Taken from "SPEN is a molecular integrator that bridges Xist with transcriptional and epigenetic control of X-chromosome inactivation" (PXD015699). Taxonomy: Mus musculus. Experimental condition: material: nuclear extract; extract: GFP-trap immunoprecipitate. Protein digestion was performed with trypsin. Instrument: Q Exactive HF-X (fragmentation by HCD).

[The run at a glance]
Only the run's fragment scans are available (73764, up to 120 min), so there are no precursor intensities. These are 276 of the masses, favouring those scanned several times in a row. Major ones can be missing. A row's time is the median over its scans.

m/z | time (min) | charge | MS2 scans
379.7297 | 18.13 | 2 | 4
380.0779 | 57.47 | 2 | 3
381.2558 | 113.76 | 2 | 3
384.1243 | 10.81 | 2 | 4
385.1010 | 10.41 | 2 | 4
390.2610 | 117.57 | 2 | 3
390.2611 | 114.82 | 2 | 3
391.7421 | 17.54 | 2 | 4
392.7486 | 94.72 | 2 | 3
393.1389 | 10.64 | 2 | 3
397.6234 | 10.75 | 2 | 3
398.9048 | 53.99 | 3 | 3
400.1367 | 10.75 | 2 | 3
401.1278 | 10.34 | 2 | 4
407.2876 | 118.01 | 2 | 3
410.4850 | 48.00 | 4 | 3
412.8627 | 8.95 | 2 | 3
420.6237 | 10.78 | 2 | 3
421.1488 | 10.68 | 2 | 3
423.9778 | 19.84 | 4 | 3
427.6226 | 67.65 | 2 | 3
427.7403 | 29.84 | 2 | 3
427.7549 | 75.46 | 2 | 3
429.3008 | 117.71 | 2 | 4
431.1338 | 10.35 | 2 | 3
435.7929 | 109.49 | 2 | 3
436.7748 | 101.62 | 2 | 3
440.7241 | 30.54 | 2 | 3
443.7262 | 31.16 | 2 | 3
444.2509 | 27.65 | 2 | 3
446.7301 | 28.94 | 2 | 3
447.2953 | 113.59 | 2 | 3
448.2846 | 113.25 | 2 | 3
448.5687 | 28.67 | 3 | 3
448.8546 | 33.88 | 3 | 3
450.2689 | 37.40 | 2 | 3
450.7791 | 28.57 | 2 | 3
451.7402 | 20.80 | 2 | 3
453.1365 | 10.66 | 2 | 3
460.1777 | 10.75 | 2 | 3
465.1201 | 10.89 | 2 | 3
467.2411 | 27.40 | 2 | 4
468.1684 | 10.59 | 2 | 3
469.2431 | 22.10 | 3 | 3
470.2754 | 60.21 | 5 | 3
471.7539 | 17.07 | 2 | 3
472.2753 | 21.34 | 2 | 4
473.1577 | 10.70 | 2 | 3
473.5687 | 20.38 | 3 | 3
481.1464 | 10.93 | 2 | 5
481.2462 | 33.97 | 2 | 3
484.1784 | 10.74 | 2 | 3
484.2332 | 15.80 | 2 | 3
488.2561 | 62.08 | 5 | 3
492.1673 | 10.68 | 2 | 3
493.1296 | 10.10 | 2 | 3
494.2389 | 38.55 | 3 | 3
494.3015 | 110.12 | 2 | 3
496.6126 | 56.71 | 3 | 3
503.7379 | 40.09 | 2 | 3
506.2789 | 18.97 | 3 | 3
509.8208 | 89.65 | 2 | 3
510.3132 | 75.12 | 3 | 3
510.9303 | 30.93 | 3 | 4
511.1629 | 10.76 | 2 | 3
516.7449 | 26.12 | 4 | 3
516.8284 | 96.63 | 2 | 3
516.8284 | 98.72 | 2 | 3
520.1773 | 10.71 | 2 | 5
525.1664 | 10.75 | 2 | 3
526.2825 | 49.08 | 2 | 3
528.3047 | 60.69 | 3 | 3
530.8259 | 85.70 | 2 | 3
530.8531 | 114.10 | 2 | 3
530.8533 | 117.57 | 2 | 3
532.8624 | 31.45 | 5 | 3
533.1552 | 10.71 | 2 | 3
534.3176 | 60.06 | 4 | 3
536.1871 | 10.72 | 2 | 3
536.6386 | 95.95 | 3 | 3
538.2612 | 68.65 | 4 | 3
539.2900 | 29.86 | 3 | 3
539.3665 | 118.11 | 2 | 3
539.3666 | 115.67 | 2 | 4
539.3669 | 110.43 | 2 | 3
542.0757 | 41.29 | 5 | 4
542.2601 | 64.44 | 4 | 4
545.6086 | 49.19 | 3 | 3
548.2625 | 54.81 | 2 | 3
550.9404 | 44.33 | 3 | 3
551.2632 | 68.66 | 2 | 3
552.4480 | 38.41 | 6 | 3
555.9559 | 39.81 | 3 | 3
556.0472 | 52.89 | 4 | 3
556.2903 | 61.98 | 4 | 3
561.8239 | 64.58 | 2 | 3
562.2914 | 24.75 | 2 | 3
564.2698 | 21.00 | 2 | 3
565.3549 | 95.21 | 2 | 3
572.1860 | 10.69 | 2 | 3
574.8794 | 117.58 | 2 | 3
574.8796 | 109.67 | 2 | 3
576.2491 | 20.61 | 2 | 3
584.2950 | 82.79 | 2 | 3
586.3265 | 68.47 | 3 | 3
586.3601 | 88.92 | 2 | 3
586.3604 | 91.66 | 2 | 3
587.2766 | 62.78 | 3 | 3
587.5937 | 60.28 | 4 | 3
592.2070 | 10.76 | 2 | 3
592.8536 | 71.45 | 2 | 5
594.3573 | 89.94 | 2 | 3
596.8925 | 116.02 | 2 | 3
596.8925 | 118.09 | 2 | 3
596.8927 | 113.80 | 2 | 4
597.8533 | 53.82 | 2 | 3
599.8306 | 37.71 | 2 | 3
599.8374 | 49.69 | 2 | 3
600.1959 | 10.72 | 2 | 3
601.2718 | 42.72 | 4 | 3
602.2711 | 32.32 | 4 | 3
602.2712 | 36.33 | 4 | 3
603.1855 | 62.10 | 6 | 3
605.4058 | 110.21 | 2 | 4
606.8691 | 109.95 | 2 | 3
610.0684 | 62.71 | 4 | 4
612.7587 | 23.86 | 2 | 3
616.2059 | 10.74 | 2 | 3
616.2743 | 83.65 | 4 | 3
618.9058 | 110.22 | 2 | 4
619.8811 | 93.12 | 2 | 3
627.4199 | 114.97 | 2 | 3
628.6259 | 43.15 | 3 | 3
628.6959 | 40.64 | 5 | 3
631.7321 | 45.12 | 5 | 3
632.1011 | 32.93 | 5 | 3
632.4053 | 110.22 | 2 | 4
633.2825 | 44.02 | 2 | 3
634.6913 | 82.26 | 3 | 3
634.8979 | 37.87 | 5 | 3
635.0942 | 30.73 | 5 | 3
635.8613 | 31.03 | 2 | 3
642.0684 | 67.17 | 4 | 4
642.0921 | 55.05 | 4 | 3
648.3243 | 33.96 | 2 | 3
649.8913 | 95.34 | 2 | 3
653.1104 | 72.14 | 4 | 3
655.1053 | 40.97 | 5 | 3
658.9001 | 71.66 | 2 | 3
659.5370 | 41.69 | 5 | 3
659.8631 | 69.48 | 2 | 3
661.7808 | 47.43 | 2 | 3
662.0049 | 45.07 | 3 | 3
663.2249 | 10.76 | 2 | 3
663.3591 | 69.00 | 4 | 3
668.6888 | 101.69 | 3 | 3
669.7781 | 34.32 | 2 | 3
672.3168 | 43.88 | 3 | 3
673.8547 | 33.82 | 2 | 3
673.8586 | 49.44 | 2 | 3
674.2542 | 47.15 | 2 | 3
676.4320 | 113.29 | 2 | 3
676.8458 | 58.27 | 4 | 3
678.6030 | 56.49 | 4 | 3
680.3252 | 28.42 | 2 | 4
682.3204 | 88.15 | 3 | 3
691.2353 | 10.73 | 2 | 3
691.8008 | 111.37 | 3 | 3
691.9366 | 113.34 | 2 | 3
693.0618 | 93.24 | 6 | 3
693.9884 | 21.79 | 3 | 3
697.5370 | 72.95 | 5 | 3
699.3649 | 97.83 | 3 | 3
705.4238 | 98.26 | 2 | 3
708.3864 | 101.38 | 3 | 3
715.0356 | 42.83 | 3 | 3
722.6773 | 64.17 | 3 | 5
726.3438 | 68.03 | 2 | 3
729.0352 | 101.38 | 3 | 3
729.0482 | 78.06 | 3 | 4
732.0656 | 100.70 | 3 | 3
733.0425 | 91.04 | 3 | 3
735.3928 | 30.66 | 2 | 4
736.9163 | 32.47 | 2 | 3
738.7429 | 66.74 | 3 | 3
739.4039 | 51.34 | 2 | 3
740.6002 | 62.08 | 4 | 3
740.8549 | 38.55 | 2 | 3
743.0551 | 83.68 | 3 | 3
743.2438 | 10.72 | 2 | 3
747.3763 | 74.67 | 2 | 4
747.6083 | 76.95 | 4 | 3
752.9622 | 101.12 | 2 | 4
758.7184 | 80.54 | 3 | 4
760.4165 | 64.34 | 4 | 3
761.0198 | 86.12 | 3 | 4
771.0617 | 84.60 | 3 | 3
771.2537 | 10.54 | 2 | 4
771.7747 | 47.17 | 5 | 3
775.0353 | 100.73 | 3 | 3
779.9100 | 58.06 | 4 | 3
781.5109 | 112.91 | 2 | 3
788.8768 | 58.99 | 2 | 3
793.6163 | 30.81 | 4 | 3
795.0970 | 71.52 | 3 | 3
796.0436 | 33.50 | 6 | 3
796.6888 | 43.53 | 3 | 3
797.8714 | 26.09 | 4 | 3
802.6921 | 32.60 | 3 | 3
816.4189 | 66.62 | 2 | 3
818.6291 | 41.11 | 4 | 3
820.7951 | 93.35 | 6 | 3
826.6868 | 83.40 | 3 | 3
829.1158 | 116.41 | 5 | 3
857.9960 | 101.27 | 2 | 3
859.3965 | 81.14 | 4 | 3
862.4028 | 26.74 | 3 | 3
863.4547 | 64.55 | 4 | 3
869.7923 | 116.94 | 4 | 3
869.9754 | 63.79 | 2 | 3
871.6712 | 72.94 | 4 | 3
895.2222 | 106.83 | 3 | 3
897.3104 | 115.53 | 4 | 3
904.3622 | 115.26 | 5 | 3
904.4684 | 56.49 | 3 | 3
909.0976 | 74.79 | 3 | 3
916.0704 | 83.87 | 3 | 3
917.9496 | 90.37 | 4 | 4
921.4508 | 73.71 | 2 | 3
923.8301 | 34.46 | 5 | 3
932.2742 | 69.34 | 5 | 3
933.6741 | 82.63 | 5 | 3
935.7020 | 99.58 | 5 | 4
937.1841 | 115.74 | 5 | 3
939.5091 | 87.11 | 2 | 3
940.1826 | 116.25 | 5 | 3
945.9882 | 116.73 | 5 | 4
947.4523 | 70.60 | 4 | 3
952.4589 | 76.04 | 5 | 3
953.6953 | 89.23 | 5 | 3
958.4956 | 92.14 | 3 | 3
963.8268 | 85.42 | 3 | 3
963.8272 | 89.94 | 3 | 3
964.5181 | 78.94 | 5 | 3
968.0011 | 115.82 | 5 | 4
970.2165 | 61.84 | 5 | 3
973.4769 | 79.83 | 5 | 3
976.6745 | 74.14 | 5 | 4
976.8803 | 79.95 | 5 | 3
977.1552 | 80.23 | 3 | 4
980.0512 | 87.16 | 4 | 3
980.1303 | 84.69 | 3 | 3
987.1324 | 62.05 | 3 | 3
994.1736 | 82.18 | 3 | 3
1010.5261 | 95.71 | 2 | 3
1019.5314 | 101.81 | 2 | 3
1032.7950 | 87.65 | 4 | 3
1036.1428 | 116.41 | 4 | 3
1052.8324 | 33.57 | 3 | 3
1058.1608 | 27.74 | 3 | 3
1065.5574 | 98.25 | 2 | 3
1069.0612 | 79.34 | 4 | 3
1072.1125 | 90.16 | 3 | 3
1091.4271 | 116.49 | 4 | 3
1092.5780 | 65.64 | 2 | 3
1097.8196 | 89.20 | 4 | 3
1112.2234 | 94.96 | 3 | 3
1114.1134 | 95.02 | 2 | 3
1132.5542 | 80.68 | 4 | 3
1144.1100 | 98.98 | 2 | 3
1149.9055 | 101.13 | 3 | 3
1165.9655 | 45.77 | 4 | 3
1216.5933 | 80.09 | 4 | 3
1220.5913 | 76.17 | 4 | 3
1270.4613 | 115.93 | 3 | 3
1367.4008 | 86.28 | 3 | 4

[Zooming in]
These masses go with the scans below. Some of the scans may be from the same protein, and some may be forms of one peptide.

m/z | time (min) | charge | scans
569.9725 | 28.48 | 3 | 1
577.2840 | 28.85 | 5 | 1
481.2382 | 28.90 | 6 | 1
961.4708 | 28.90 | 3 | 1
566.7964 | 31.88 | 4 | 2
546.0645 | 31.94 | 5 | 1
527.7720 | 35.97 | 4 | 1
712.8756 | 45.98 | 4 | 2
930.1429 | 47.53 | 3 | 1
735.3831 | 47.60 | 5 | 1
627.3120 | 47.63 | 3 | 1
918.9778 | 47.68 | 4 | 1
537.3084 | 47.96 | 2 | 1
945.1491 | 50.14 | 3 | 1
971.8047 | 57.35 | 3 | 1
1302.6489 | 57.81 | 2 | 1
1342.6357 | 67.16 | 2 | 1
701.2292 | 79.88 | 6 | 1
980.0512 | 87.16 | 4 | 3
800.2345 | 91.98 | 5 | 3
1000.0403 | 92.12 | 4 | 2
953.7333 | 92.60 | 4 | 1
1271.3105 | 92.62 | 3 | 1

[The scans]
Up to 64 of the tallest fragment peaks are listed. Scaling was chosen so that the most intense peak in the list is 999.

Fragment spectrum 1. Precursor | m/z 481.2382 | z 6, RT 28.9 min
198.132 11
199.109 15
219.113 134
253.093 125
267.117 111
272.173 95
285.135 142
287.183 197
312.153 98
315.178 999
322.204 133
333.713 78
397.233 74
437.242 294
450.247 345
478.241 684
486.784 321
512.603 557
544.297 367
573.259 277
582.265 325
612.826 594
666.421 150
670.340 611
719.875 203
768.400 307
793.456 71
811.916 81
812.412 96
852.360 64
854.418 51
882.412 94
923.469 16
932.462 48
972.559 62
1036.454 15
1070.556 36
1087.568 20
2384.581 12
Fragment assignments:
  272.17 y2 +PR
  322.20 y5²⁺ +SKR
  972.56 y8 +SLE
  486.78 y8²⁺
  544.30 y9²⁺ +D
  612.83 y10²⁺ +H
  670.34 y11²⁺ +D
  719.88 y12²⁺ +V
  768.40 y13²⁺ +P
  512.60 y13³⁺
  811.92 y14²⁺ +S
  932.46 y17²⁺ +SGP
  315.18 b3 +RTG
  478.24 b4 +Y
  882.41 b7 +EQF
  582.27 b10²⁺ +HSG
  1070.56 y9-NH3
  923.47 y17-H2O²⁺
  573.26 b10-H2O²⁺
  287.18 a3
  450.25 a4
  854.42 a7
  253.09 internal DH
  285.14 internal FH
  312.15 internal PVD
  812.41 y14²⁺ M+1
Rank 1: RTGYEQFHSGPSPVDHDSLESKRPR (confidence 0.99)
From: a variant or close relative of Nuclear receptor corepressor 1 (Ncor1, Q60974)

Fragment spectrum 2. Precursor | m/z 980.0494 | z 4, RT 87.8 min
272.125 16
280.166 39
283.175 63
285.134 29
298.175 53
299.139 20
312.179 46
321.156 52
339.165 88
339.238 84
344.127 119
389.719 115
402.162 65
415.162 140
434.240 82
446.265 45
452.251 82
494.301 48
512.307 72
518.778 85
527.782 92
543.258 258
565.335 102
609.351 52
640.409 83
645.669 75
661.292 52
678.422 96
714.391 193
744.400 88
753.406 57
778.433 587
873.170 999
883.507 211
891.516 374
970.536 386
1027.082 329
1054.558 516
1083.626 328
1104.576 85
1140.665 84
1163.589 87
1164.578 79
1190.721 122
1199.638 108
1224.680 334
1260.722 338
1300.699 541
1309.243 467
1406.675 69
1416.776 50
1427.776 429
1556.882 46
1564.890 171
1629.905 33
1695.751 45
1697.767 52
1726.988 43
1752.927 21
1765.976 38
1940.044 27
Fragment assignments:
  312.18 y2 +HR
  778.43 y6
  389.72 y6²⁺
  891.52 y7 +L
  446.27 y7²⁺
  1427.78 y12
  714.39 y12²⁺
  883.51 y15²⁺ +PIK
  970.54 y17²⁺ +SS
  1027.08 y18²⁺ +I
  1083.63 y19²⁺ +L
  1260.72 y23²⁺
  1309.24 y24²⁺ +P
  873.17 y24³⁺
  1564.89 y29²⁺
  661.29 b6
  1199.64 b11
  1300.70 b12 +T
  272.13 internal SSP
  280.17 internal PSL-H2O
  298.18 internal PSL
  339.17 internal PPGS
  339.24 internal PIK
  344.13 internal PMD
  415.16 internal PMDA
  452.25 internal PPGSI
  512.31 internal PSLLT
  543.26 internal PMDAK
  565.34 internal PPGSIL
Rank 1: VFPMDAKPSLLTPPGSILISSPIKPNPLDLPQLQHR (confidence 0.90)
From: a variant or close relative of Nuclear receptor corepressor 1 (Ncor1, Q60974)

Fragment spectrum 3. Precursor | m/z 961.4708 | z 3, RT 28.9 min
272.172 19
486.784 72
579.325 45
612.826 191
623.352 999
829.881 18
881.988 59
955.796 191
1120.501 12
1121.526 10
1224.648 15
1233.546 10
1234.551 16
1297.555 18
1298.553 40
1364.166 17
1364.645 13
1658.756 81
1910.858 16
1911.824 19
The same neutral mass as scan 1, in a different charge state and at about the same time. Recurring here: that scan's y2, y8²⁺ and y10²⁺.
Fragment assignments:
  272.17 y2 +PR
  486.78 y8²⁺
  1224.65 y10 +HD
  612.83 y10²⁺
  1658.76 b15
  829.88 b15²⁺
  1910.86 b17 +HD
  1120.50 b20²⁺ +SLE
  955.80 p-NH3³⁺
Rank 1: RTGYEQFHSGPSPVDHDSLESKRPR (confidence 0.60)
From: a variant or close relative of Nuclear receptor corepressor 1 (Ncor1, Q60974), if the peptide is right

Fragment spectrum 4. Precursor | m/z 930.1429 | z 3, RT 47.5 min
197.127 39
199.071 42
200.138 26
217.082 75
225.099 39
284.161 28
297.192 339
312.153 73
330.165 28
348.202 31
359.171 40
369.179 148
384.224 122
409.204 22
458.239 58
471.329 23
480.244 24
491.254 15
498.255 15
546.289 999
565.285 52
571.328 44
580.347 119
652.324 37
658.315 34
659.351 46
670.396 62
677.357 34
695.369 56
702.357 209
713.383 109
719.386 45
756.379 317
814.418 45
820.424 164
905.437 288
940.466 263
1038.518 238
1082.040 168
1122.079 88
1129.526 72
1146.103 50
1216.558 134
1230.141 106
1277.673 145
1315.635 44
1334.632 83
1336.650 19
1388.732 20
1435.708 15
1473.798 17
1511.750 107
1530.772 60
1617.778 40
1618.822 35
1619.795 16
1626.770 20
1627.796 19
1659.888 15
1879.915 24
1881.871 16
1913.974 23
Fragment assignments:
  546.29 y4
  905.44 y7 +PFD
  1129.53 y9 +HS
  1216.56 y10 +S
  1315.64 y11 +V
  658.32 y11²⁺
  1511.75 y13 +PV
  756.38 y13²⁺
  1626.77 y14 +D
  1879.92 y17 +PGV
  940.47 y17²⁺
  1038.52 y19²⁺ +PV
  1082.04 y20²⁺ +S
  1230.14 y23²⁺ +PAK
  820.42 y23³⁺
  217.08 b2 +ES
  330.17 b3 +I
  498.26 b5 +PA
  713.38 b7 +KS
  1277.67 b13
  1473.80 b15 +PV
  1659.89 b17 +VS
  1122.08 b22²⁺
  199.07 b2-H2O
  312.15 b3-H2O
  409.20 b4-H2O
  480.24 b5-H2O
  695.37 b7-H2O
  197.13 internal PV
  200.14 internal AK
  225.10 internal SH
  284.16 internal SPV
  297.19 internal PAK
  369.18 internal PGVD
  384.22 internal PAKS
  580.35 internal PAKSPV
Rank 1: ESIPAKSPVPGVDPVVSHSPFDPHHR (confidence 0.99)
From: a variant or close relative of Nuclear receptor corepressor 1 (Ncor1, Q60974)

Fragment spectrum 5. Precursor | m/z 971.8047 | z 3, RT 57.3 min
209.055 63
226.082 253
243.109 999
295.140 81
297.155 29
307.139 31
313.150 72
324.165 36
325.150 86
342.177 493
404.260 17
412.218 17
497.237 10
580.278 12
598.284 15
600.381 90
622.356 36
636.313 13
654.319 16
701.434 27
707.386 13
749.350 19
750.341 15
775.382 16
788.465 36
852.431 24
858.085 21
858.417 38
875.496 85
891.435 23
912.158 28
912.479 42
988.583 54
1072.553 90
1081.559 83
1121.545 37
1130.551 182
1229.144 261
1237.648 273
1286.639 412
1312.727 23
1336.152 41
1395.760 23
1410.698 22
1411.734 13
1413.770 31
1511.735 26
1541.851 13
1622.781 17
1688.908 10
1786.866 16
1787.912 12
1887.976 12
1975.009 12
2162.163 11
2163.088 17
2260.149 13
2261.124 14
Fragment assignments:
  404.26 y3 +RTK
  600.38 y5 +PV
  701.43 y6 +T
  788.47 y7 +S
  875.50 y8 +S
  988.58 y9 +L
  622.36 y12²⁺ +PSA
  1410.70 y13 +S[Phospho]
  1511.74 y14 +T
  1786.87 y16 +FQ
  1130.55 y21²⁺
  1286.64 y24²⁺ +PSQ
  858.09 y24³⁺
  1336.15 y25²⁺ +V
  243.11 b2 +NQ
  342.18 b3 +V
  654.32 b6 +PSQ
  1312.73 y13-H3PO4
  1413.77 y14-H3PO4
  707.39 y14-H3PO4²⁺
  1541.85 y15-H3PO4
  1622.78 y15-NH3
  1688.91 y16-H3PO4
  1081.56 y21-H3PO4²⁺
  1121.55 y21-H2O²⁺
  1237.65 y24-H3PO4²⁺
  226.08 b2-NH3
  324.17 b3-H2O
  325.15 b3-NH3
  636.31 b6-H2O
  295.14 internal PSQ-H2O
  313.15 internal PSQ
  412.22 internal QVPS
  497.24 internal PSQPS
  598.28 internal PSQPST
  858.42 y24³⁺ M+1
Rank 1: NQVPSQPSTSTFQTS[Phospho]PSALSSTPVRTK (confidence 0.95)
From: a variant or close relative of Nuclear receptor corepressor 1 (Ncor1, Q60974)

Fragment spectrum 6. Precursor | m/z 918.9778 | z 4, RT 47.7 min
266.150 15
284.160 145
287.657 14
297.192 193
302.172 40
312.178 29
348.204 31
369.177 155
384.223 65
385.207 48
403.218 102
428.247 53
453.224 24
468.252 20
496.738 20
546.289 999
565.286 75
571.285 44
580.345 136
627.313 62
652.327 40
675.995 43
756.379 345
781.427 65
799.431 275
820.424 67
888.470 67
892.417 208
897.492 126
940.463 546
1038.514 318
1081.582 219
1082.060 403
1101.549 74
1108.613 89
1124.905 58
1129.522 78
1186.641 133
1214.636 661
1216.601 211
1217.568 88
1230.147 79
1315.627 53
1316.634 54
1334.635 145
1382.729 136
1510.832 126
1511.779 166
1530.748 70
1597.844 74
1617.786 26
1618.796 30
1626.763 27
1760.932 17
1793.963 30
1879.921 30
Relative to scan 4, the neutral mass is about 884.48 Da heavier. The peaks in common include that scan's y13²⁺, y14, y17, y17²⁺, y19²⁺, y20²⁺, y23²⁺ and y23³⁺. Shifted by that mass: scan 4's b2 to 1101.55 (b10 here), b3 to 1214.64 (b11 here), b5 to 1382.73 (b13 here), b7 to 1597.84 (b15 here).
Fragment assignments:
  312.18 y2 +HR
  546.29 y4 +PH
  453.22 y7²⁺ +PFD
  496.74 y8²⁺ +S
  1129.52 y9 +H
  1315.63 y11 +VS
  756.38 y13²⁺ +PV
  1626.76 y14 +D
  1879.92 y17 +PGV
  940.46 y17²⁺
  627.31 y17³⁺
  1038.51 y19²⁺ +PV
  1082.06 y20²⁺ +S
  1230.15 y23²⁺ +PAK
  820.42 y23³⁺
  302.17 b3 +STL
  403.22 b4 +T
  1101.55 b10
  1214.64 b11 +I
  1382.73 b13 +PA
  1510.83 b14 +K
  1597.84 b15 +S
  799.43 b15²⁺
  1793.96 b17 +PV
  897.49 b17²⁺
  1081.58 b21²⁺
  284.16 b3-H2O
  385.21 b4-H2O
  888.47 b17-H2O²⁺
  1186.64 a11
  297.19 internal PAK
  369.18 internal PGVD
  384.22 internal PAKS
  580.35 internal PAKSPV
  1316.63 y11 M+1
Rank 1: STLTPTQRESIPAKSPVPGVDPVVSHSPFDPHHR (confidence 0.90)
From: a variant or close relative of Nuclear receptor corepressor 1 (Ncor1, Q60974)

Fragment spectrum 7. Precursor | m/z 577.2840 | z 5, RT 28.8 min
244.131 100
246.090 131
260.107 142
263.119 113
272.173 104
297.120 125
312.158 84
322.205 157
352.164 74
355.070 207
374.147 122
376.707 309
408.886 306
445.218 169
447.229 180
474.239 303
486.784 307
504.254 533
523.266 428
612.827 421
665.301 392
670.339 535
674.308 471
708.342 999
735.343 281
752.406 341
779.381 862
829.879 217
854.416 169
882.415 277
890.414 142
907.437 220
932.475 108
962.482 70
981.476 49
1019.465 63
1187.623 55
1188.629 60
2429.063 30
The same neutral mass as scan 1, at another charge and at about the same time. Shared peaks include scan 1's b7, y2, y5²⁺, y8²⁺, y10²⁺, y11²⁺ and y17²⁺.
Fragment assignments:
  272.17 y2 +PR
  322.21 y5²⁺ +SKR
  486.78 y8²⁺ +SLE
  612.83 y10²⁺ +HD
  408.89 y10³⁺
  670.34 y11²⁺ +D
  447.23 y11³⁺
  932.48 y17²⁺
  735.34 b6
  882.42 b7 +F
  1019.47 b8 +H
  674.31 b12²⁺
  829.88 b15²⁺ +PVD
  665.30 b12-H2O²⁺
  854.42 a7
  312.16 internal PVD
  352.16 internal VDH
Rank 1: RTGYEQFHSGPSPVDHDSLESKRPR (confidence 0.90)
From: a variant or close relative of Nuclear receptor corepressor 1 (Ncor1, Q60974)

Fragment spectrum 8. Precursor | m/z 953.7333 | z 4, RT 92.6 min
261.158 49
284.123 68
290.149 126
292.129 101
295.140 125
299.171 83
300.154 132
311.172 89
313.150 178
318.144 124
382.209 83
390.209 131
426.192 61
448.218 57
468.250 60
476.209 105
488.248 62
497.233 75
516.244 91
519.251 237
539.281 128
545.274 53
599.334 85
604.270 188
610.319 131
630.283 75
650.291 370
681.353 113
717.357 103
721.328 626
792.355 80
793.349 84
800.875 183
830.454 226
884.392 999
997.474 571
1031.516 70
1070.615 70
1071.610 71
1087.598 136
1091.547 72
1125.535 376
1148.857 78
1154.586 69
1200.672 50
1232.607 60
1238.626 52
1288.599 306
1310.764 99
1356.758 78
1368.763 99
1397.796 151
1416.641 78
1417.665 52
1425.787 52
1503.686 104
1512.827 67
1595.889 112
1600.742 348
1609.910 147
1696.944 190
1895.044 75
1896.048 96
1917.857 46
Fragment assignments:
  390.21 y3 +NTR
  519.25 y4 +E
  650.29 y5 +M
  721.33 y6 +A
  884.39 y7 +Y
  997.47 y8 +L
  1125.54 y9 +Q
  1288.60 y10 +Y
  1503.69 y12 +SQ
  1600.74 y13 +P
  800.88 y13²⁺
  300.15 b3 +ALD
  539.28 b6 +PAA
  610.32 b7 +A
  681.35 b8 +A
  1368.76 b13
  1609.91 b15 +QL
  1696.94 b16 +S
  1895.04 b18 +PT
  792.36 y13-NH3²⁺
  284.12 internal DPA
  292.13 internal QY
  295.14 internal PSQ-H2O
  311.17 internal PAAA
  313.15 internal PSQ
  318.14 internal PGY
  382.21 internal PAAAA
  516.24 internal PTPGY
  545.27 internal PAAAAY
  604.27 internal PSQYQ
  630.28 internal PGYPSQ
  717.36 internal PSQYQL
  1896.05 b18 M+1
Rank 1: ALDPAAAAYLLQR[Methyl]QLSPTPGYPSQYQLYAMENTR (confidence 0.80)
From: a variant or close relative of Nuclear receptor corepressor 1 (Ncor1, Q60974), if the peptide is right

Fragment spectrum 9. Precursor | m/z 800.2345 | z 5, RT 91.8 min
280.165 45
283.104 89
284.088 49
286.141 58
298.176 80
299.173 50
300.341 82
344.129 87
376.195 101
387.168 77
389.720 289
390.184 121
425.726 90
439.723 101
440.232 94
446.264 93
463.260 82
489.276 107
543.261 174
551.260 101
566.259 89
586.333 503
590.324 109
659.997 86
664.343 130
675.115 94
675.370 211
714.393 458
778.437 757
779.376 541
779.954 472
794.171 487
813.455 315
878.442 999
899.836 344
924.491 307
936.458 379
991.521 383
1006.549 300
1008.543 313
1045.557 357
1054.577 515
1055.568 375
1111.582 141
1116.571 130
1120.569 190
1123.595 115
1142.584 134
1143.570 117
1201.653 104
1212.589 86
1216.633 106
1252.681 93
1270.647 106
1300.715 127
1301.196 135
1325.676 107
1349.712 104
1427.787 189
Fragment assignments:
  440.23 y3 +QHR
  778.44 y6 +PQL
  389.72 y6²⁺
  446.26 y7²⁺ +L
  1006.55 y8 +D
  1427.79 y12
  714.39 y12²⁺
  1123.60 y19²⁺
  899.84 y24³⁺
  1300.72 b12
  1116.57 b21²⁺
  664.34 y5-NH3
  924.49 b18-NH3²⁺
  1325.68 b25-NH3²⁺
  280.17 internal PSL-H2O
  298.18 internal PSL
  344.13 internal PMD
  543.26 internal PMDAK
Rank 1: VFPMDAKPSLLTPPGSILISS[Phospho]PIKPNPLDLPQLQHR (confidence 0.30); VFPMDAKPSLLTPPGSILIS[Phospho]SPIKPNPLDLPQLQHR (confidence 0.10); VFPMDAKPS[Phospho]LLTPPGSILISSPIKPNPLDLPQLQHR (confidence 0.05); VFPMDAKPSLLTPPGS[Phospho]ILISSPIKPNPLDLPQLQHR (confidence 0.05)
These differ only in where the modification sits.
From: a variant or close relative of Nuclear receptor corepressor 1 (Ncor1, Q60974), if the peptide is right

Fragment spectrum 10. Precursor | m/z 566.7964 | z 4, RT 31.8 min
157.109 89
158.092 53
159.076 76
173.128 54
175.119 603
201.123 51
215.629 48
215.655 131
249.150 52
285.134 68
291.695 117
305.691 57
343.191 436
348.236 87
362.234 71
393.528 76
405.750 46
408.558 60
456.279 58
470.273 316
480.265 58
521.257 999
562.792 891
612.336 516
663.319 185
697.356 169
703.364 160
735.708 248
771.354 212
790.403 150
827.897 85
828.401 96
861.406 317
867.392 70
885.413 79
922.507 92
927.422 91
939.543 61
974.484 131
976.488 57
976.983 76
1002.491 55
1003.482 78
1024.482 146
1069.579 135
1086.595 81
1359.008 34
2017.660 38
Fragment assignments:
  175.12 y1 +R
  343.19 y5²⁺
  521.26 y9²⁺
  393.53 y10³⁺ +H
  663.32 y11²⁺ +F
  771.35 y13²⁺ +SE
  827.90 y14²⁺ +L
  976.49 y17²⁺ +PSL
  703.36 y18³⁺ +R
  157.11 b2²⁺ +RR
  249.15 b4²⁺ +PS
  305.69 b5²⁺ +L
  362.23 b6²⁺ +L
  405.75 b7²⁺ +S
  939.54 b8 +E
  470.27 b8²⁺
  1086.60 b9 +F
  612.34 b10²⁺ +H
  408.56 b10³⁺
  790.40 b14²⁺
  697.36 b18³⁺
  158.09 y1-NH3
  927.42 y8-NH3
  1024.48 y9-NH3
  480.27 b4-NH3
  922.51 b8-NH3
  1069.58 b9-NH3
  173.13 internal SL-CO
  201.12 internal SL
  285.13 internal FH
  828.40 y14²⁺ M+1
  976.98 y17²⁺ M+1
Rank 1: RRPSLLSEFHPGSDRPQER (confidence 0.99)
From: Nuclear receptor corepressor 1 (Ncor1, Q60974)

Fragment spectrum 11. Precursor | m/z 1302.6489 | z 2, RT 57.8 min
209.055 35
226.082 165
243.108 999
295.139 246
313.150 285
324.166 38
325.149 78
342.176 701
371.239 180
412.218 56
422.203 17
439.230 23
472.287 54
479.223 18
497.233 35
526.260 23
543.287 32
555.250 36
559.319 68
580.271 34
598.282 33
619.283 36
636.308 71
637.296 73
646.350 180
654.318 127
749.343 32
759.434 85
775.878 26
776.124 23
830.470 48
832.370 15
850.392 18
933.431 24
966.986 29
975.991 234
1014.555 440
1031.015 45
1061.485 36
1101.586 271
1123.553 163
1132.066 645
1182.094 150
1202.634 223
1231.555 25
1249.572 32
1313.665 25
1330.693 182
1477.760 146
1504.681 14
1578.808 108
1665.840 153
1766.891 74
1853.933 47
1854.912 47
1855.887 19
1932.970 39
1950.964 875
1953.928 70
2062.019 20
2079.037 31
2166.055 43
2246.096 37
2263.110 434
Compared with scan 5, the neutral mass is about 309.11 Da lighter. Shared peaks include that scan's b2, b3 and b6. Moved by the same mass, divided by the ion's charge: that scan's y13 to 1101.59 (y11 here), y14 to 1202.63 (y12 here), y16 to 1477.76 (y14 here), y21²⁺ to 975.99 (y19²⁺ here), y24²⁺ to 1132.07 (y22²⁺ here).
Fragment assignments:
  371.24 y3 +PVR
  472.29 y4 +T
  559.32 y5 +S
  646.35 y6 +S
  759.43 y7 +L
  830.47 y8 +A
  1014.56 y10 +PS
  1101.59 y11 +S
  1202.63 y12 +T
  1330.69 y13 +Q
  1477.76 y14 +F
  1578.81 y15 +T
  1665.84 y16 +S
  1766.89 y17 +T
  1853.93 y18 +S
  1950.96 y19 +P
  975.99 y19²⁺
  2079.04 y20 +Q
  2166.06 y21 +S
  2263.11 y22 +P
  1132.07 y22²⁺
  243.11 b2 +NQ
  342.18 b3 +V
  439.23 b4 +P
  526.26 b5 +S
  654.32 b6 +Q
  1313.67 y13-NH3
  1932.97 y19-H2O
  966.99 y19-H2O²⁺
  2062.02 y20-NH3
  1031.02 y20-H2O²⁺
  2246.10 y22-NH3
  1123.55 y22-NH3²⁺
  226.08 b2-NH3
  324.17 b3-H2O
  325.15 b3-NH3
  422.20 b4-NH3
  636.31 b6-H2O
  637.30 b6-NH3
  295.14 internal PSQ-H2O
  313.15 internal PSQ
  412.22 internal QVPS
  497.23 internal PSQPS
  598.28 internal PSQPST
Rank 1: NQVPSQPSTSTFQTSPSALSSTPVR (confidence 0.99)
From: a variant or close relative of Nuclear receptor corepressor 1 (Ncor1, Q60974)

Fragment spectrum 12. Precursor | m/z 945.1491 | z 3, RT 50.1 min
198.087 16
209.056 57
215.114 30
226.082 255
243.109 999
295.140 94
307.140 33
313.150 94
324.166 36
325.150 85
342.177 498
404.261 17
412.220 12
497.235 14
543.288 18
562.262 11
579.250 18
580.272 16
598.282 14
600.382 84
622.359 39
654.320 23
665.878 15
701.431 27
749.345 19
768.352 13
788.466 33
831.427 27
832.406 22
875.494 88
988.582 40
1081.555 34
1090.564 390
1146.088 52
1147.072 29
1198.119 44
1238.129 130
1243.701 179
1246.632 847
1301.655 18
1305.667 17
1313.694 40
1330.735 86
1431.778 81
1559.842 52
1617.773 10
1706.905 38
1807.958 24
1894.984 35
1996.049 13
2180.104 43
Against scan 5, the neutral mass is about 79.97 Da lighter. Recurring here: scan 5's b6, y3, y5, y6, y7, y8, y9 and y12²⁺. Moved by the same mass, divided by the ion's charge: that scan's y13 to 1330.74, y14 to 1431.78, y16 to 1706.91, y21²⁺ to 1090.56, y24²⁺ to 1246.63.
Fragment assignments:
  404.26 y3 +RTK
  600.38 y5 +PV
  701.43 y6 +T
  788.47 y7 +S
  875.49 y8 +S
  988.58 y9 +L
  1243.70 y12 +PSA
  622.36 y12²⁺
  1330.74 y13 +S
  665.88 y13²⁺
  1431.78 y14 +T
  1559.84 y15 +Q
  1706.91 y16 +F
  1807.96 y17 +T
  1894.98 y18 +S
  1996.05 y19 +T
  2180.10 y21 +PS
  1090.56 y21²⁺
  1198.12 y23²⁺ +SQ
  1246.63 y24²⁺ +P
  831.43 y24³⁺
  243.11 b2 +NQ
  342.18 b3 +V
  654.32 b6 +PSQ
  1313.69 y13-NH3
  1081.56 y21-H2O²⁺
  1146.09 y22-NH3²⁺
  1238.13 y24-NH3²⁺
  226.08 b2-NH3
  324.17 b3-H2O
  325.15 b3-NH3
  215.11 a2
  295.14 internal PSQ-H2O
  313.15 internal PSQ
  412.22 internal QVPS
  497.24 internal PSQPS
  598.28 internal PSQPST
Rank 1: NQVPSQPSTSTFQTSPSALSSTPVRTK (confidence 0.99)
From: a variant or close relative of Nuclear receptor corepressor 1 (Ncor1, Q60974)

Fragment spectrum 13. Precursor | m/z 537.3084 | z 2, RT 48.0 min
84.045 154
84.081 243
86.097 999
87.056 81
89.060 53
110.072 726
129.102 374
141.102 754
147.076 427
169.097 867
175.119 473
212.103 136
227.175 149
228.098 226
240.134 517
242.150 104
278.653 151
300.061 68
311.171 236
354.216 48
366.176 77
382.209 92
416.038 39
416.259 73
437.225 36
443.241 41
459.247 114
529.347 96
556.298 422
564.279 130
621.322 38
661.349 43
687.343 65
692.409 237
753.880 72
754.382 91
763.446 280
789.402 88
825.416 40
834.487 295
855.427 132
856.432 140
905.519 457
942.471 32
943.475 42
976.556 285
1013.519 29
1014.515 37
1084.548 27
Fragment assignments:
  175.12 y1 +R
  416.26 y3 +LQ
  529.35 y4 +L
  692.41 y5 +Y
  763.45 y6 +A
  834.49 y7 +A
  905.52 y8 +A
  976.56 y9 +A
  169.10 b2 +PA
  240.13 b3 +A
  311.17 b4 +A
  382.21 b5 +A
  141.10 a2
  354.22 a5
  227.18 internal LL
  242.15 internal LQ
  84.05 imm. Q-NH3
  86.10 imm. L/I
Rank 1: PAAAAYLLQR (confidence 0.99)
From: a variant or close relative of Nuclear receptor corepressor 1 (Ncor1, Q60974)

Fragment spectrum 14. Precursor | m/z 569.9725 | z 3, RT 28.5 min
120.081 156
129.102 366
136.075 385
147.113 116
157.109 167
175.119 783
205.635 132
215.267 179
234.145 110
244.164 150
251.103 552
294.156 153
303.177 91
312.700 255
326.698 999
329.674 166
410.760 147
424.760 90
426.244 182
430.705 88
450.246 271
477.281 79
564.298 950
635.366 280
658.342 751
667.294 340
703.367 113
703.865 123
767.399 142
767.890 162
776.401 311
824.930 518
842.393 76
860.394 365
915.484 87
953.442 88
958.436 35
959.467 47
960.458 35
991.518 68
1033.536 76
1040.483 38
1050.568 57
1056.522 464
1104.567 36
Fragment assignments:
  175.12 y1 +R
  303.18 y2 +Q
  450.25 y3 +F
  294.16 y4²⁺ +H
  658.34 y5 +A
  329.67 y5²⁺
  860.39 y7 +SD
  430.71 y7²⁺
  959.47 y8 +V
  1056.52 y9 +P
  776.40 y13²⁺
  205.64 b3²⁺ +RPR
  326.70 b5²⁺ +LE
  424.76 b7²⁺ +PV
  1050.57 b9 +SD
  703.37 b12²⁺ +AHF
  767.40 b13²⁺ +Q
  157.11 y1-H2O
  842.39 y7-H2O
  767.89 y13-NH3²⁺
  635.37 b5-NH3
  1033.54 b9-NH3
  564.30 p-NH3³⁺
  120.08 imm. F
  703.87 b12²⁺ M+1
Rank 1: RPRLEPVSDAHFQR (confidence 0.99)
From: a variant or close relative of Nuclear receptor corepressor 1 (Ncor1, Q60974)

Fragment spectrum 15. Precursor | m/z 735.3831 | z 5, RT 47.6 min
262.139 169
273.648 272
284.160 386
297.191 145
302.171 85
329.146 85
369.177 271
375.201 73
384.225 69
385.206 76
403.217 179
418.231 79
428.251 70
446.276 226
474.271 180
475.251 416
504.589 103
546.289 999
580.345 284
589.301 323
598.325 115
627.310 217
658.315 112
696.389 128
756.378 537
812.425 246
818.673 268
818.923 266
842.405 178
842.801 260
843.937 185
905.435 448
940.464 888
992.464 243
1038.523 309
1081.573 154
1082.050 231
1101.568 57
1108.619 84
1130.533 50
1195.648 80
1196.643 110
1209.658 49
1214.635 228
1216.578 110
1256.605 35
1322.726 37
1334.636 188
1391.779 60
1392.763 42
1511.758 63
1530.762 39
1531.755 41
Same neutral mass as scan 6, at another charge and at about the same time. Shared peaks include that scan's b11, b21²⁺, y4, y13²⁺, y17²⁺, y17³⁺, y19²⁺ and y20²⁺.
Fragment assignments:
  546.29 y4
  273.65 y4²⁺
  905.44 y7 +PFD
  992.46 y8 +S
  658.32 y11²⁺ +VSH
  1511.76 y13 +PV
  756.38 y13²⁺
  504.59 y13³⁺
  940.46 y17²⁺
  627.31 y17³⁺
  1038.52 y19²⁺ +PV
  1082.05 y20²⁺ +S
  302.17 b3 +STL
  403.22 b4 +T
  1101.57 b10
  1214.64 b11 +I
  1081.57 b21²⁺
  284.16 b3-H2O
  385.21 b4-H2O
  297.19 internal PAK
  369.18 internal PGVD
  384.23 internal PAKS
  580.35 internal PAKSPV
Rank 1: STLTPTQRESIPAKSPVPGVDPVVSHSPFDPHHR (confidence 0.90)
From: a variant or close relative of Nuclear receptor corepressor 1 (Ncor1, Q60974)

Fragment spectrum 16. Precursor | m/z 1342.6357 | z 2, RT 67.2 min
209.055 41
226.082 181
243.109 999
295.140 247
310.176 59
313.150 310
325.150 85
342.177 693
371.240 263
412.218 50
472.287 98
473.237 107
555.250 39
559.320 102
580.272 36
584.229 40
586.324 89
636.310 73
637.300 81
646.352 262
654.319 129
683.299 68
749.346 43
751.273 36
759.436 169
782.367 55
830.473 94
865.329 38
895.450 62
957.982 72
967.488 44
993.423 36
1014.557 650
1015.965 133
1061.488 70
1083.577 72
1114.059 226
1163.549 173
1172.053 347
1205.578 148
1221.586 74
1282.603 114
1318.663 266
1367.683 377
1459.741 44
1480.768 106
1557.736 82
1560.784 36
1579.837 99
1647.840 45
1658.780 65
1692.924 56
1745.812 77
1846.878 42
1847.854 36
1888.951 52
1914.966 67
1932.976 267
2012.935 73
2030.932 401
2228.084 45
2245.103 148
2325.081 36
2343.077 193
Against scan 11, this peptide measures about 79.97 Da heavier. Shared peaks include scan 11's b6, y3, y4, y5, y6, y7, y8 and y10. Shifted by that mass: scan 11's y12 to 1282.60, y14 to 1557.74, y15 to 1658.78, y16 to 1745.81, y19 to 2030.93.
Fragment assignments:
  371.24 y3 +PVR
  472.29 y4 +T
  559.32 y5 +S
  646.35 y6 +S
  759.44 y7 +L
  830.47 y8 +A
  1014.56 y10 +PS
  1282.60 y12 +TS[Phospho]
  1557.74 y14 +FQ
  1658.78 y15 +T
  1745.81 y16 +S
  2030.93 y19 +PST
  2343.08 y22 +PSQ
  1172.05 y22²⁺
  1221.59 y23²⁺ +V
  243.11 b2 +NQ
  342.18 b3 +V
  654.32 b6 +PSQ
  1083.58 y11-H3PO4
  1163.55 y11-H2O
  1647.84 y16-H3PO4
  1932.98 y19-H3PO4
  2012.94 y19-H2O
  2245.10 y22-H3PO4
  2325.08 y22-H2O
  226.08 b2-NH3
  325.15 b3-NH3
  636.31 b6-H2O
  637.30 b6-NH3
  295.14 internal PSQ-H2O
  313.15 internal PSQ
  412.22 internal QVPS
Rank 1: NQVPSQPSTSTFQTS[Phospho]PSALSSTPVR (confidence 0.98)
From: a variant or close relative of Nuclear receptor corepressor 1 (Ncor1, Q60974)

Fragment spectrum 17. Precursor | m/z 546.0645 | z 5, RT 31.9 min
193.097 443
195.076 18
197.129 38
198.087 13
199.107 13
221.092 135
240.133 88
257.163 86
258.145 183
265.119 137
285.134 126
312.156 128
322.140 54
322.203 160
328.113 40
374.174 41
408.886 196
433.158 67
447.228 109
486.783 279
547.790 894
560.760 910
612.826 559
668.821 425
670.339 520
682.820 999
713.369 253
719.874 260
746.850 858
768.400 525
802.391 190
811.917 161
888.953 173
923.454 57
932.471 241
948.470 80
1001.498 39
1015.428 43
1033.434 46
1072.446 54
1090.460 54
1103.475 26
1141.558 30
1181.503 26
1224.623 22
Against scan 7, this peptide measures about 156.10 Da lighter. Recurring here: that scan's y5²⁺, y8²⁺, y10²⁺, y10³⁺, y11²⁺, y11³⁺ and y17²⁺.
Fragment assignments:
  322.20 y5²⁺
  486.78 y8²⁺ +SLE
  612.83 y10²⁺ +HD
  408.89 y10³⁺
  670.34 y11²⁺ +D
  447.23 y11³⁺
  719.87 y12²⁺ +V
  768.40 y13²⁺ +P
  811.92 y14²⁺ +S
  888.95 y16²⁺ +GP
  932.47 y17²⁺ +S
  802.39 y21³⁺
  322.14 b3 +TGY
  312.16 internal PVD
Rank 1: TGYEQFHSGPSPVDHDSLESKRPR (confidence 0.90)
From: a variant or close relative of Nuclear receptor corepressor 1 (Ncor1, Q60974)

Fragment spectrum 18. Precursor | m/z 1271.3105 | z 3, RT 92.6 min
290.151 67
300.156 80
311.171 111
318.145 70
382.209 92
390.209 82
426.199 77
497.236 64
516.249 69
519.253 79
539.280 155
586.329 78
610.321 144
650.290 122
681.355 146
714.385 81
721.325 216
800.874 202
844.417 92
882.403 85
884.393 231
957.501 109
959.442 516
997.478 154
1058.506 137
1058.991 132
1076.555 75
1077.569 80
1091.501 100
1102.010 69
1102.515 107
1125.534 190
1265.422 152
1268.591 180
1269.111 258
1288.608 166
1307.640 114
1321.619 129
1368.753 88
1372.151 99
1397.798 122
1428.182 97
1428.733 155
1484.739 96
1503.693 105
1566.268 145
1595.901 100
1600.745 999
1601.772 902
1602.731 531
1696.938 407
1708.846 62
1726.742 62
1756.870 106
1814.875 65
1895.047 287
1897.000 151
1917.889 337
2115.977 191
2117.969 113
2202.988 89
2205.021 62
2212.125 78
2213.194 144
Fragment assignments:
  390.21 y3 +NTR
  519.25 y4 +E
  650.29 y5 +M
  721.33 y6 +A
  884.39 y7 +Y
  997.48 y8 +L
  1125.53 y9 +Q
  1288.61 y10 +Y
  1503.69 y12 +SQ
  1600.75 y13 +P
  800.87 y13²⁺
  882.40 y14²⁺ +Y
  1917.89 y16 +PG
  959.44 y16²⁺
  2115.98 y18 +PT
  1058.51 y18²⁺
  2202.99 y19 +S
  1102.01 y19²⁺
  1307.64 y22²⁺ +R[Methyl]QL
  1428.18 y24²⁺ +LQ
  1484.74 y25²⁺ +L
  1566.27 y26²⁺ +Y
  1601.77 y27²⁺ +A
  1756.87 y31²⁺
  300.16 b3 +ALD
  539.28 b6 +PAA
  610.32 b7 +A
  681.36 b8 +A
  844.42 b9 +Y
  957.50 b10 +L
  1368.75 b13 +LQR[Methyl]
  1696.94 b16 +QLS
  1895.05 b18 +PT
  311.17 internal PAAA
  318.15 internal PGY
  382.21 internal PAAAA
  1102.52 y19²⁺ M+1
Rank 1: ALDPAAAAYLLQR[Methyl]QLSPTPGYPSQYQLYAMENTR (confidence 0.85)
From: a variant or close relative of Nuclear receptor corepressor 1 (Ncor1, Q60974)

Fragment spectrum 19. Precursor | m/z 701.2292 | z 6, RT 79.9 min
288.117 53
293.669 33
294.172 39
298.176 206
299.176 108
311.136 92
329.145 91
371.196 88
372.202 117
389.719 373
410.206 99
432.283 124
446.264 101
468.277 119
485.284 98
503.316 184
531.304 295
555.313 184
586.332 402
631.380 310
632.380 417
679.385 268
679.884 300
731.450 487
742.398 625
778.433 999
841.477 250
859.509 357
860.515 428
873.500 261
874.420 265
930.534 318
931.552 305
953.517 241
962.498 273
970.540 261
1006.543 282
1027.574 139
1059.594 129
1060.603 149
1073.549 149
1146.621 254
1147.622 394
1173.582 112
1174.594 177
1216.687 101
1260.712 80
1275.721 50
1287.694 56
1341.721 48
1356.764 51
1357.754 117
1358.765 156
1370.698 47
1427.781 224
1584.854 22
Fragment assignments:
  778.43 y6
  389.72 y6²⁺
  446.26 y7²⁺ +L
  1006.54 y8 +D
  1216.69 y10 +PL
  1427.78 y12 +PN
  970.54 y17²⁺
  1260.71 y23²⁺
  531.30 b4
  874.42 b7 +PMD
  1073.55 b9 +AK
  1370.70 b12 +PSL
  742.40 b13²⁺ +L
  1584.85 b14 +T
  679.39 b19³⁺
  371.20 b6-H2O²⁺
  953.52 b18-NH3²⁺
  298.18 internal PSL
Rank 1: QRVFPMDAKPSLLTPPGSILISSPIKPNPLDLPQLQHR via the M+1 peak (confidence 0.90)
From: a variant or close relative of Nuclear receptor corepressor 1 (Ncor1, Q60974)

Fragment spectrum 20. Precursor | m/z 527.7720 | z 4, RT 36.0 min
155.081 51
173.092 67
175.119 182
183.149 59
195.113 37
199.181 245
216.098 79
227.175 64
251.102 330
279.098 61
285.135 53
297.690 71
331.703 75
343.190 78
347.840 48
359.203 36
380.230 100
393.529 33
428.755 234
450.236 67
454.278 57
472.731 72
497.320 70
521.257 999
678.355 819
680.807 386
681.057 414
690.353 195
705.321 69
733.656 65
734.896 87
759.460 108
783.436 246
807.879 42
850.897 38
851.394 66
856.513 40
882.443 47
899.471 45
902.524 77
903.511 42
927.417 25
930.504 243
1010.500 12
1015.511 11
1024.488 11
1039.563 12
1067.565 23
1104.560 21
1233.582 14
Compared with scan 10, the neutral mass is about 156.10 Da lighter. Shared peaks include that scan's y1, y5²⁺, y9²⁺ and y10³⁺. Shifted by that mass: scan 10's b8 to 783.44 (b7 here), b9 to 930.50 (b8 here).
Fragment assignments:
  175.12 y1 +R
  343.19 y5²⁺
  472.73 y8²⁺ +GSD
  521.26 y9²⁺ +P
  347.84 y9³⁺
  393.53 y10³⁺ +H
  454.28 b4
  783.44 b7 +LSE
  930.50 b8 +F
  1067.57 b9 +H
  1024.49 y9-NH3
  1039.56 a9
Rank 1: RPSLLSEFHPGSDRPQER (confidence 0.90)
From: Nuclear receptor corepressor 1 (Ncor1, Q60974)

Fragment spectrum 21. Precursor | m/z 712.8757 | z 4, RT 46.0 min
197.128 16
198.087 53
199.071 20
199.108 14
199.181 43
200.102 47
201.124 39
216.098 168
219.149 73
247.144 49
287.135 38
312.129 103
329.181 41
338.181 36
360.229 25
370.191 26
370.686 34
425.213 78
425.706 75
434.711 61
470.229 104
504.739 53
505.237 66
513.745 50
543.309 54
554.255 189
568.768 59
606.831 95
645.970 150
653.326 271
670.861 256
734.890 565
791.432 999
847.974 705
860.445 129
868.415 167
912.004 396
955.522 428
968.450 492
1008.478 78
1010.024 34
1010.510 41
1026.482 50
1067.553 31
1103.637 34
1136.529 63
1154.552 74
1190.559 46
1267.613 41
Fragment assignments:
  606.83 y9²⁺
  670.86 y10²⁺ +Q
  734.89 y11²⁺ +Q
  791.43 y12²⁺ +L
  847.97 y13²⁺ +L
  912.00 y14²⁺ +Q
  955.52 y15²⁺ +S
  312.13 b3 +SSH
  425.21 b4 +I
  554.26 b5 +E
  653.33 b6 +V
  370.69 b7²⁺ +S
  868.42 b8 +Q
  434.71 b8²⁺
  470.23 b9²⁺ +A
  1026.48 b10 +S
  513.75 b10²⁺
  1154.55 b11 +Q
  1267.61 b12 +L
  425.71 b8-H2O²⁺
  1008.48 b10-H2O
  504.74 b10-H2O²⁺
  505.24 b10-NH3²⁺
  1136.53 b11-H2O
  568.77 b11-H2O²⁺
  198.09 internal SQ-H2O
  200.10 internal QA
  216.10 internal SQ
  287.14 internal SQA
  329.18 internal SQL
  338.18 internal SHI
Rank 1: SSHIEVSQASQLLQQQQQQQQLRR (confidence 0.99)
From: a variant or close relative of Nuclear receptor corepressor 1 (Ncor1, Q60974)

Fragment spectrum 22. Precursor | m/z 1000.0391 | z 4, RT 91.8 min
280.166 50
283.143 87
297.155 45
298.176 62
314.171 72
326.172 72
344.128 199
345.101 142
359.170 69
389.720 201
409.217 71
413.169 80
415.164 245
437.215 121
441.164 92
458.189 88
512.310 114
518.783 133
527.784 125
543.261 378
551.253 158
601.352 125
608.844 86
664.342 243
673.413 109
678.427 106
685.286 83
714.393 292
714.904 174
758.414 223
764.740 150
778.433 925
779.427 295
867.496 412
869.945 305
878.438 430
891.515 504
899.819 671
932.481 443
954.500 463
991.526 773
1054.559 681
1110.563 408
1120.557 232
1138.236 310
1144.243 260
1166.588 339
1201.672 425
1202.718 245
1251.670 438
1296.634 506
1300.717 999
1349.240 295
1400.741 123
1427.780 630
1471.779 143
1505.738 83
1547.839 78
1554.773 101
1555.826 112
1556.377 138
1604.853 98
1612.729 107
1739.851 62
Fragment assignments:
  778.43 y6
  389.72 y6²⁺
  891.52 y7 +L
  608.84 y10²⁺ +PLD
  1427.78 y12 +PN
  714.39 y12²⁺
  1349.24 y24²⁺
  899.82 y24³⁺
  1556.38 y28²⁺
  1300.72 b12
  664.34 y5-NH3
  1547.84 y28-NH3²⁺
  280.17 internal PSL-H2O
  298.18 internal PSL
  326.17 internal PLD
  344.13 internal PMD
  415.16 internal PMDA
  512.31 internal PSLLT
  543.26 internal PMDAK
Rank 1: VFPMDAKPSLLTPPGSILISS[Phospho]PIKPNPLDLPQLQHR (confidence 0.35); VFPMDAKPSLLTPPGSILIS[Phospho]SPIKPNPLDLPQLQHR (confidence 0.10); VFPMDAKPSLLTPPGS[Phospho]ILISSPIKPNPLDLPQLQHR (confidence 0.05)
These differ only in where the modification sits.
From: a variant or close relative of Nuclear receptor corepressor 1 (Ncor1, Q60974), if the peptide is right

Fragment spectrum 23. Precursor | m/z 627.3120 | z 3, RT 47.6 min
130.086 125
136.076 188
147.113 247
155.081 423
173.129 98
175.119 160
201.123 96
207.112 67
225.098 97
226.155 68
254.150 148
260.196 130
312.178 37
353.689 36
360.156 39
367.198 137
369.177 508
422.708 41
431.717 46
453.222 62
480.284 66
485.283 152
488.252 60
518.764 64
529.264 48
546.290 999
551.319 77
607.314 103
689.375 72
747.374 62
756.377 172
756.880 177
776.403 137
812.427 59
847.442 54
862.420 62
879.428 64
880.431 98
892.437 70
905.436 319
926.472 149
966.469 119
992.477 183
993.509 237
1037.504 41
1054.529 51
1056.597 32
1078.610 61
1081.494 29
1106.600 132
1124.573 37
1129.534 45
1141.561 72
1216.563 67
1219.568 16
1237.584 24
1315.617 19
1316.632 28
Compared with scan 4, this peptide measures about 908.49 Da lighter. Shared peaks include scan 4's y4, y7, y9, y10 and y13²⁺. Moved by the same mass: that scan's b13 to 369.18 (b4 here).
Fragment assignments:
  175.12 y1 +R
  312.18 y2 +H
  546.29 y4 +PH
  905.44 y7 +PFD
  453.22 y7²⁺
  992.48 y8 +S
  1129.53 y9 +H
  1216.56 y10 +S
  756.38 y13²⁺ +PVV
  155.08 b2 +PG
  254.15 b3 +V
  369.18 b4 +D
  488.25 b10²⁺
  529.26 y4-NH3
  747.37 y13-H2O²⁺
  1054.53 b11-H2O
  1316.63 b13-H2O
  226.16 a3
  225.10 internal SH
  360.16 internal PFD
  756.88 y13²⁺ M+1
Rank 1: PGVDPVVSHSPFDPHHR (confidence 0.99)
From: a variant or close relative of Nuclear receptor corepressor 1 (Ncor1, Q60974)

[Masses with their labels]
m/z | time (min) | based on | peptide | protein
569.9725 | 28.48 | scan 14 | RPRLEPVSDAHFQR | a variant or close relative of Ncor1
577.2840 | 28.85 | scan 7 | RTGYEQFHSGPSPVDHDSLESKRPR | a variant or close relative of Ncor1
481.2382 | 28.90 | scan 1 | RTGYEQFHSGPSPVDHDSLESKRPR | a variant or close relative of Ncor1
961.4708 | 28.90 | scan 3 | RTGYEQFHSGPSPVDHDSLESKRPR (uncertain) | a variant or close relative of Ncor1, if the peptide is right
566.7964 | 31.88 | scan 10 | RRPSLLSEFHPGSDRPQER | Ncor1
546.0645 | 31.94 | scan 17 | TGYEQFHSGPSPVDHDSLESKRPR | a variant or close relative of Ncor1
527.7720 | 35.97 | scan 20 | RPSLLSEFHPGSDRPQER | Ncor1
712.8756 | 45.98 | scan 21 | SSHIEVSQASQLLQQQQQQQQLRR | a variant or close relative of Ncor1
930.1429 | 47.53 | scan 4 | ESIPAKSPVPGVDPVVSHSPFDPHHR | a variant or close relative of Ncor1
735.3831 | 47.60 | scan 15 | STLTPTQRESIPAKSPVPGVDPVVSHSPFDPHHR | a variant or close relative of Ncor1
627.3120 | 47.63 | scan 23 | PGVDPVVSHSPFDPHHR | a variant or close relative of Ncor1
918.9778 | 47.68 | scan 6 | STLTPTQRESIPAKSPVPGVDPVVSHSPFDPHHR | a variant or close relative of Ncor1
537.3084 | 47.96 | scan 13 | PAAAAYLLQR | a variant or close relative of Ncor1
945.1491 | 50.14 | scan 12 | NQVPSQPSTSTFQTSPSALSSTPVRTK | a variant or close relative of Ncor1
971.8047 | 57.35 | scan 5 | NQVPSQPSTSTFQTS[Phospho]PSALSSTPVRTK | a variant or close relative of Ncor1
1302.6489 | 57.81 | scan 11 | NQVPSQPSTSTFQTSPSALSSTPVR | a variant or close relative of Ncor1
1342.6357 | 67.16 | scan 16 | NQVPSQPSTSTFQTS[Phospho]PSALSSTPVR | a variant or close relative of Ncor1
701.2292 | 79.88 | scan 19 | QRVFPMDAKPSLLTPPGSILISSPIKPNPLDLPQLQHR via the M+1 peak | a variant or close relative of Ncor1
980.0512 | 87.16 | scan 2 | VFPMDAKPSLLTPPGSILISSPIKPNPLDLPQLQHR | a variant or close relative of Ncor1
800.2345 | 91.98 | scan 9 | VFPMDAKPSLLTPPGSILISS[Phospho]PIKPNPLDLPQLQHR (only a guess) | a variant or close relative of Ncor1, if the peptide is right
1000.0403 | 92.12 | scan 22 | VFPMDAKPSLLTPPGSILISS[Phospho]PIKPNPLDLPQLQHR (only a guess) | a variant or close relative of Ncor1, if the peptide is right
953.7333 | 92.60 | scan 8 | ALDPAAAAYLLQR[Methyl]QLSPTPGYPSQYQLYAMENTR (uncertain) | a variant or close relative of Ncor1, if the peptide is right
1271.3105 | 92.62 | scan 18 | ALDPAAAAYLLQR[Methyl]QLSPTPGYPSQYQLYAMENTR | a variant or close relative of Ncor1

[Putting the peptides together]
- Scans 1, 2, 4, 5, 6, 7, 10, 11, 12, 13, 14, 15, 16, 17, 18, 19, 20, 21 and 23: 15 peptides of Nuclear receptor corepressor 1 (Ncor1, Q60974) or of its close relatives. Scans 3, 8, 9 and 22 may belong here too.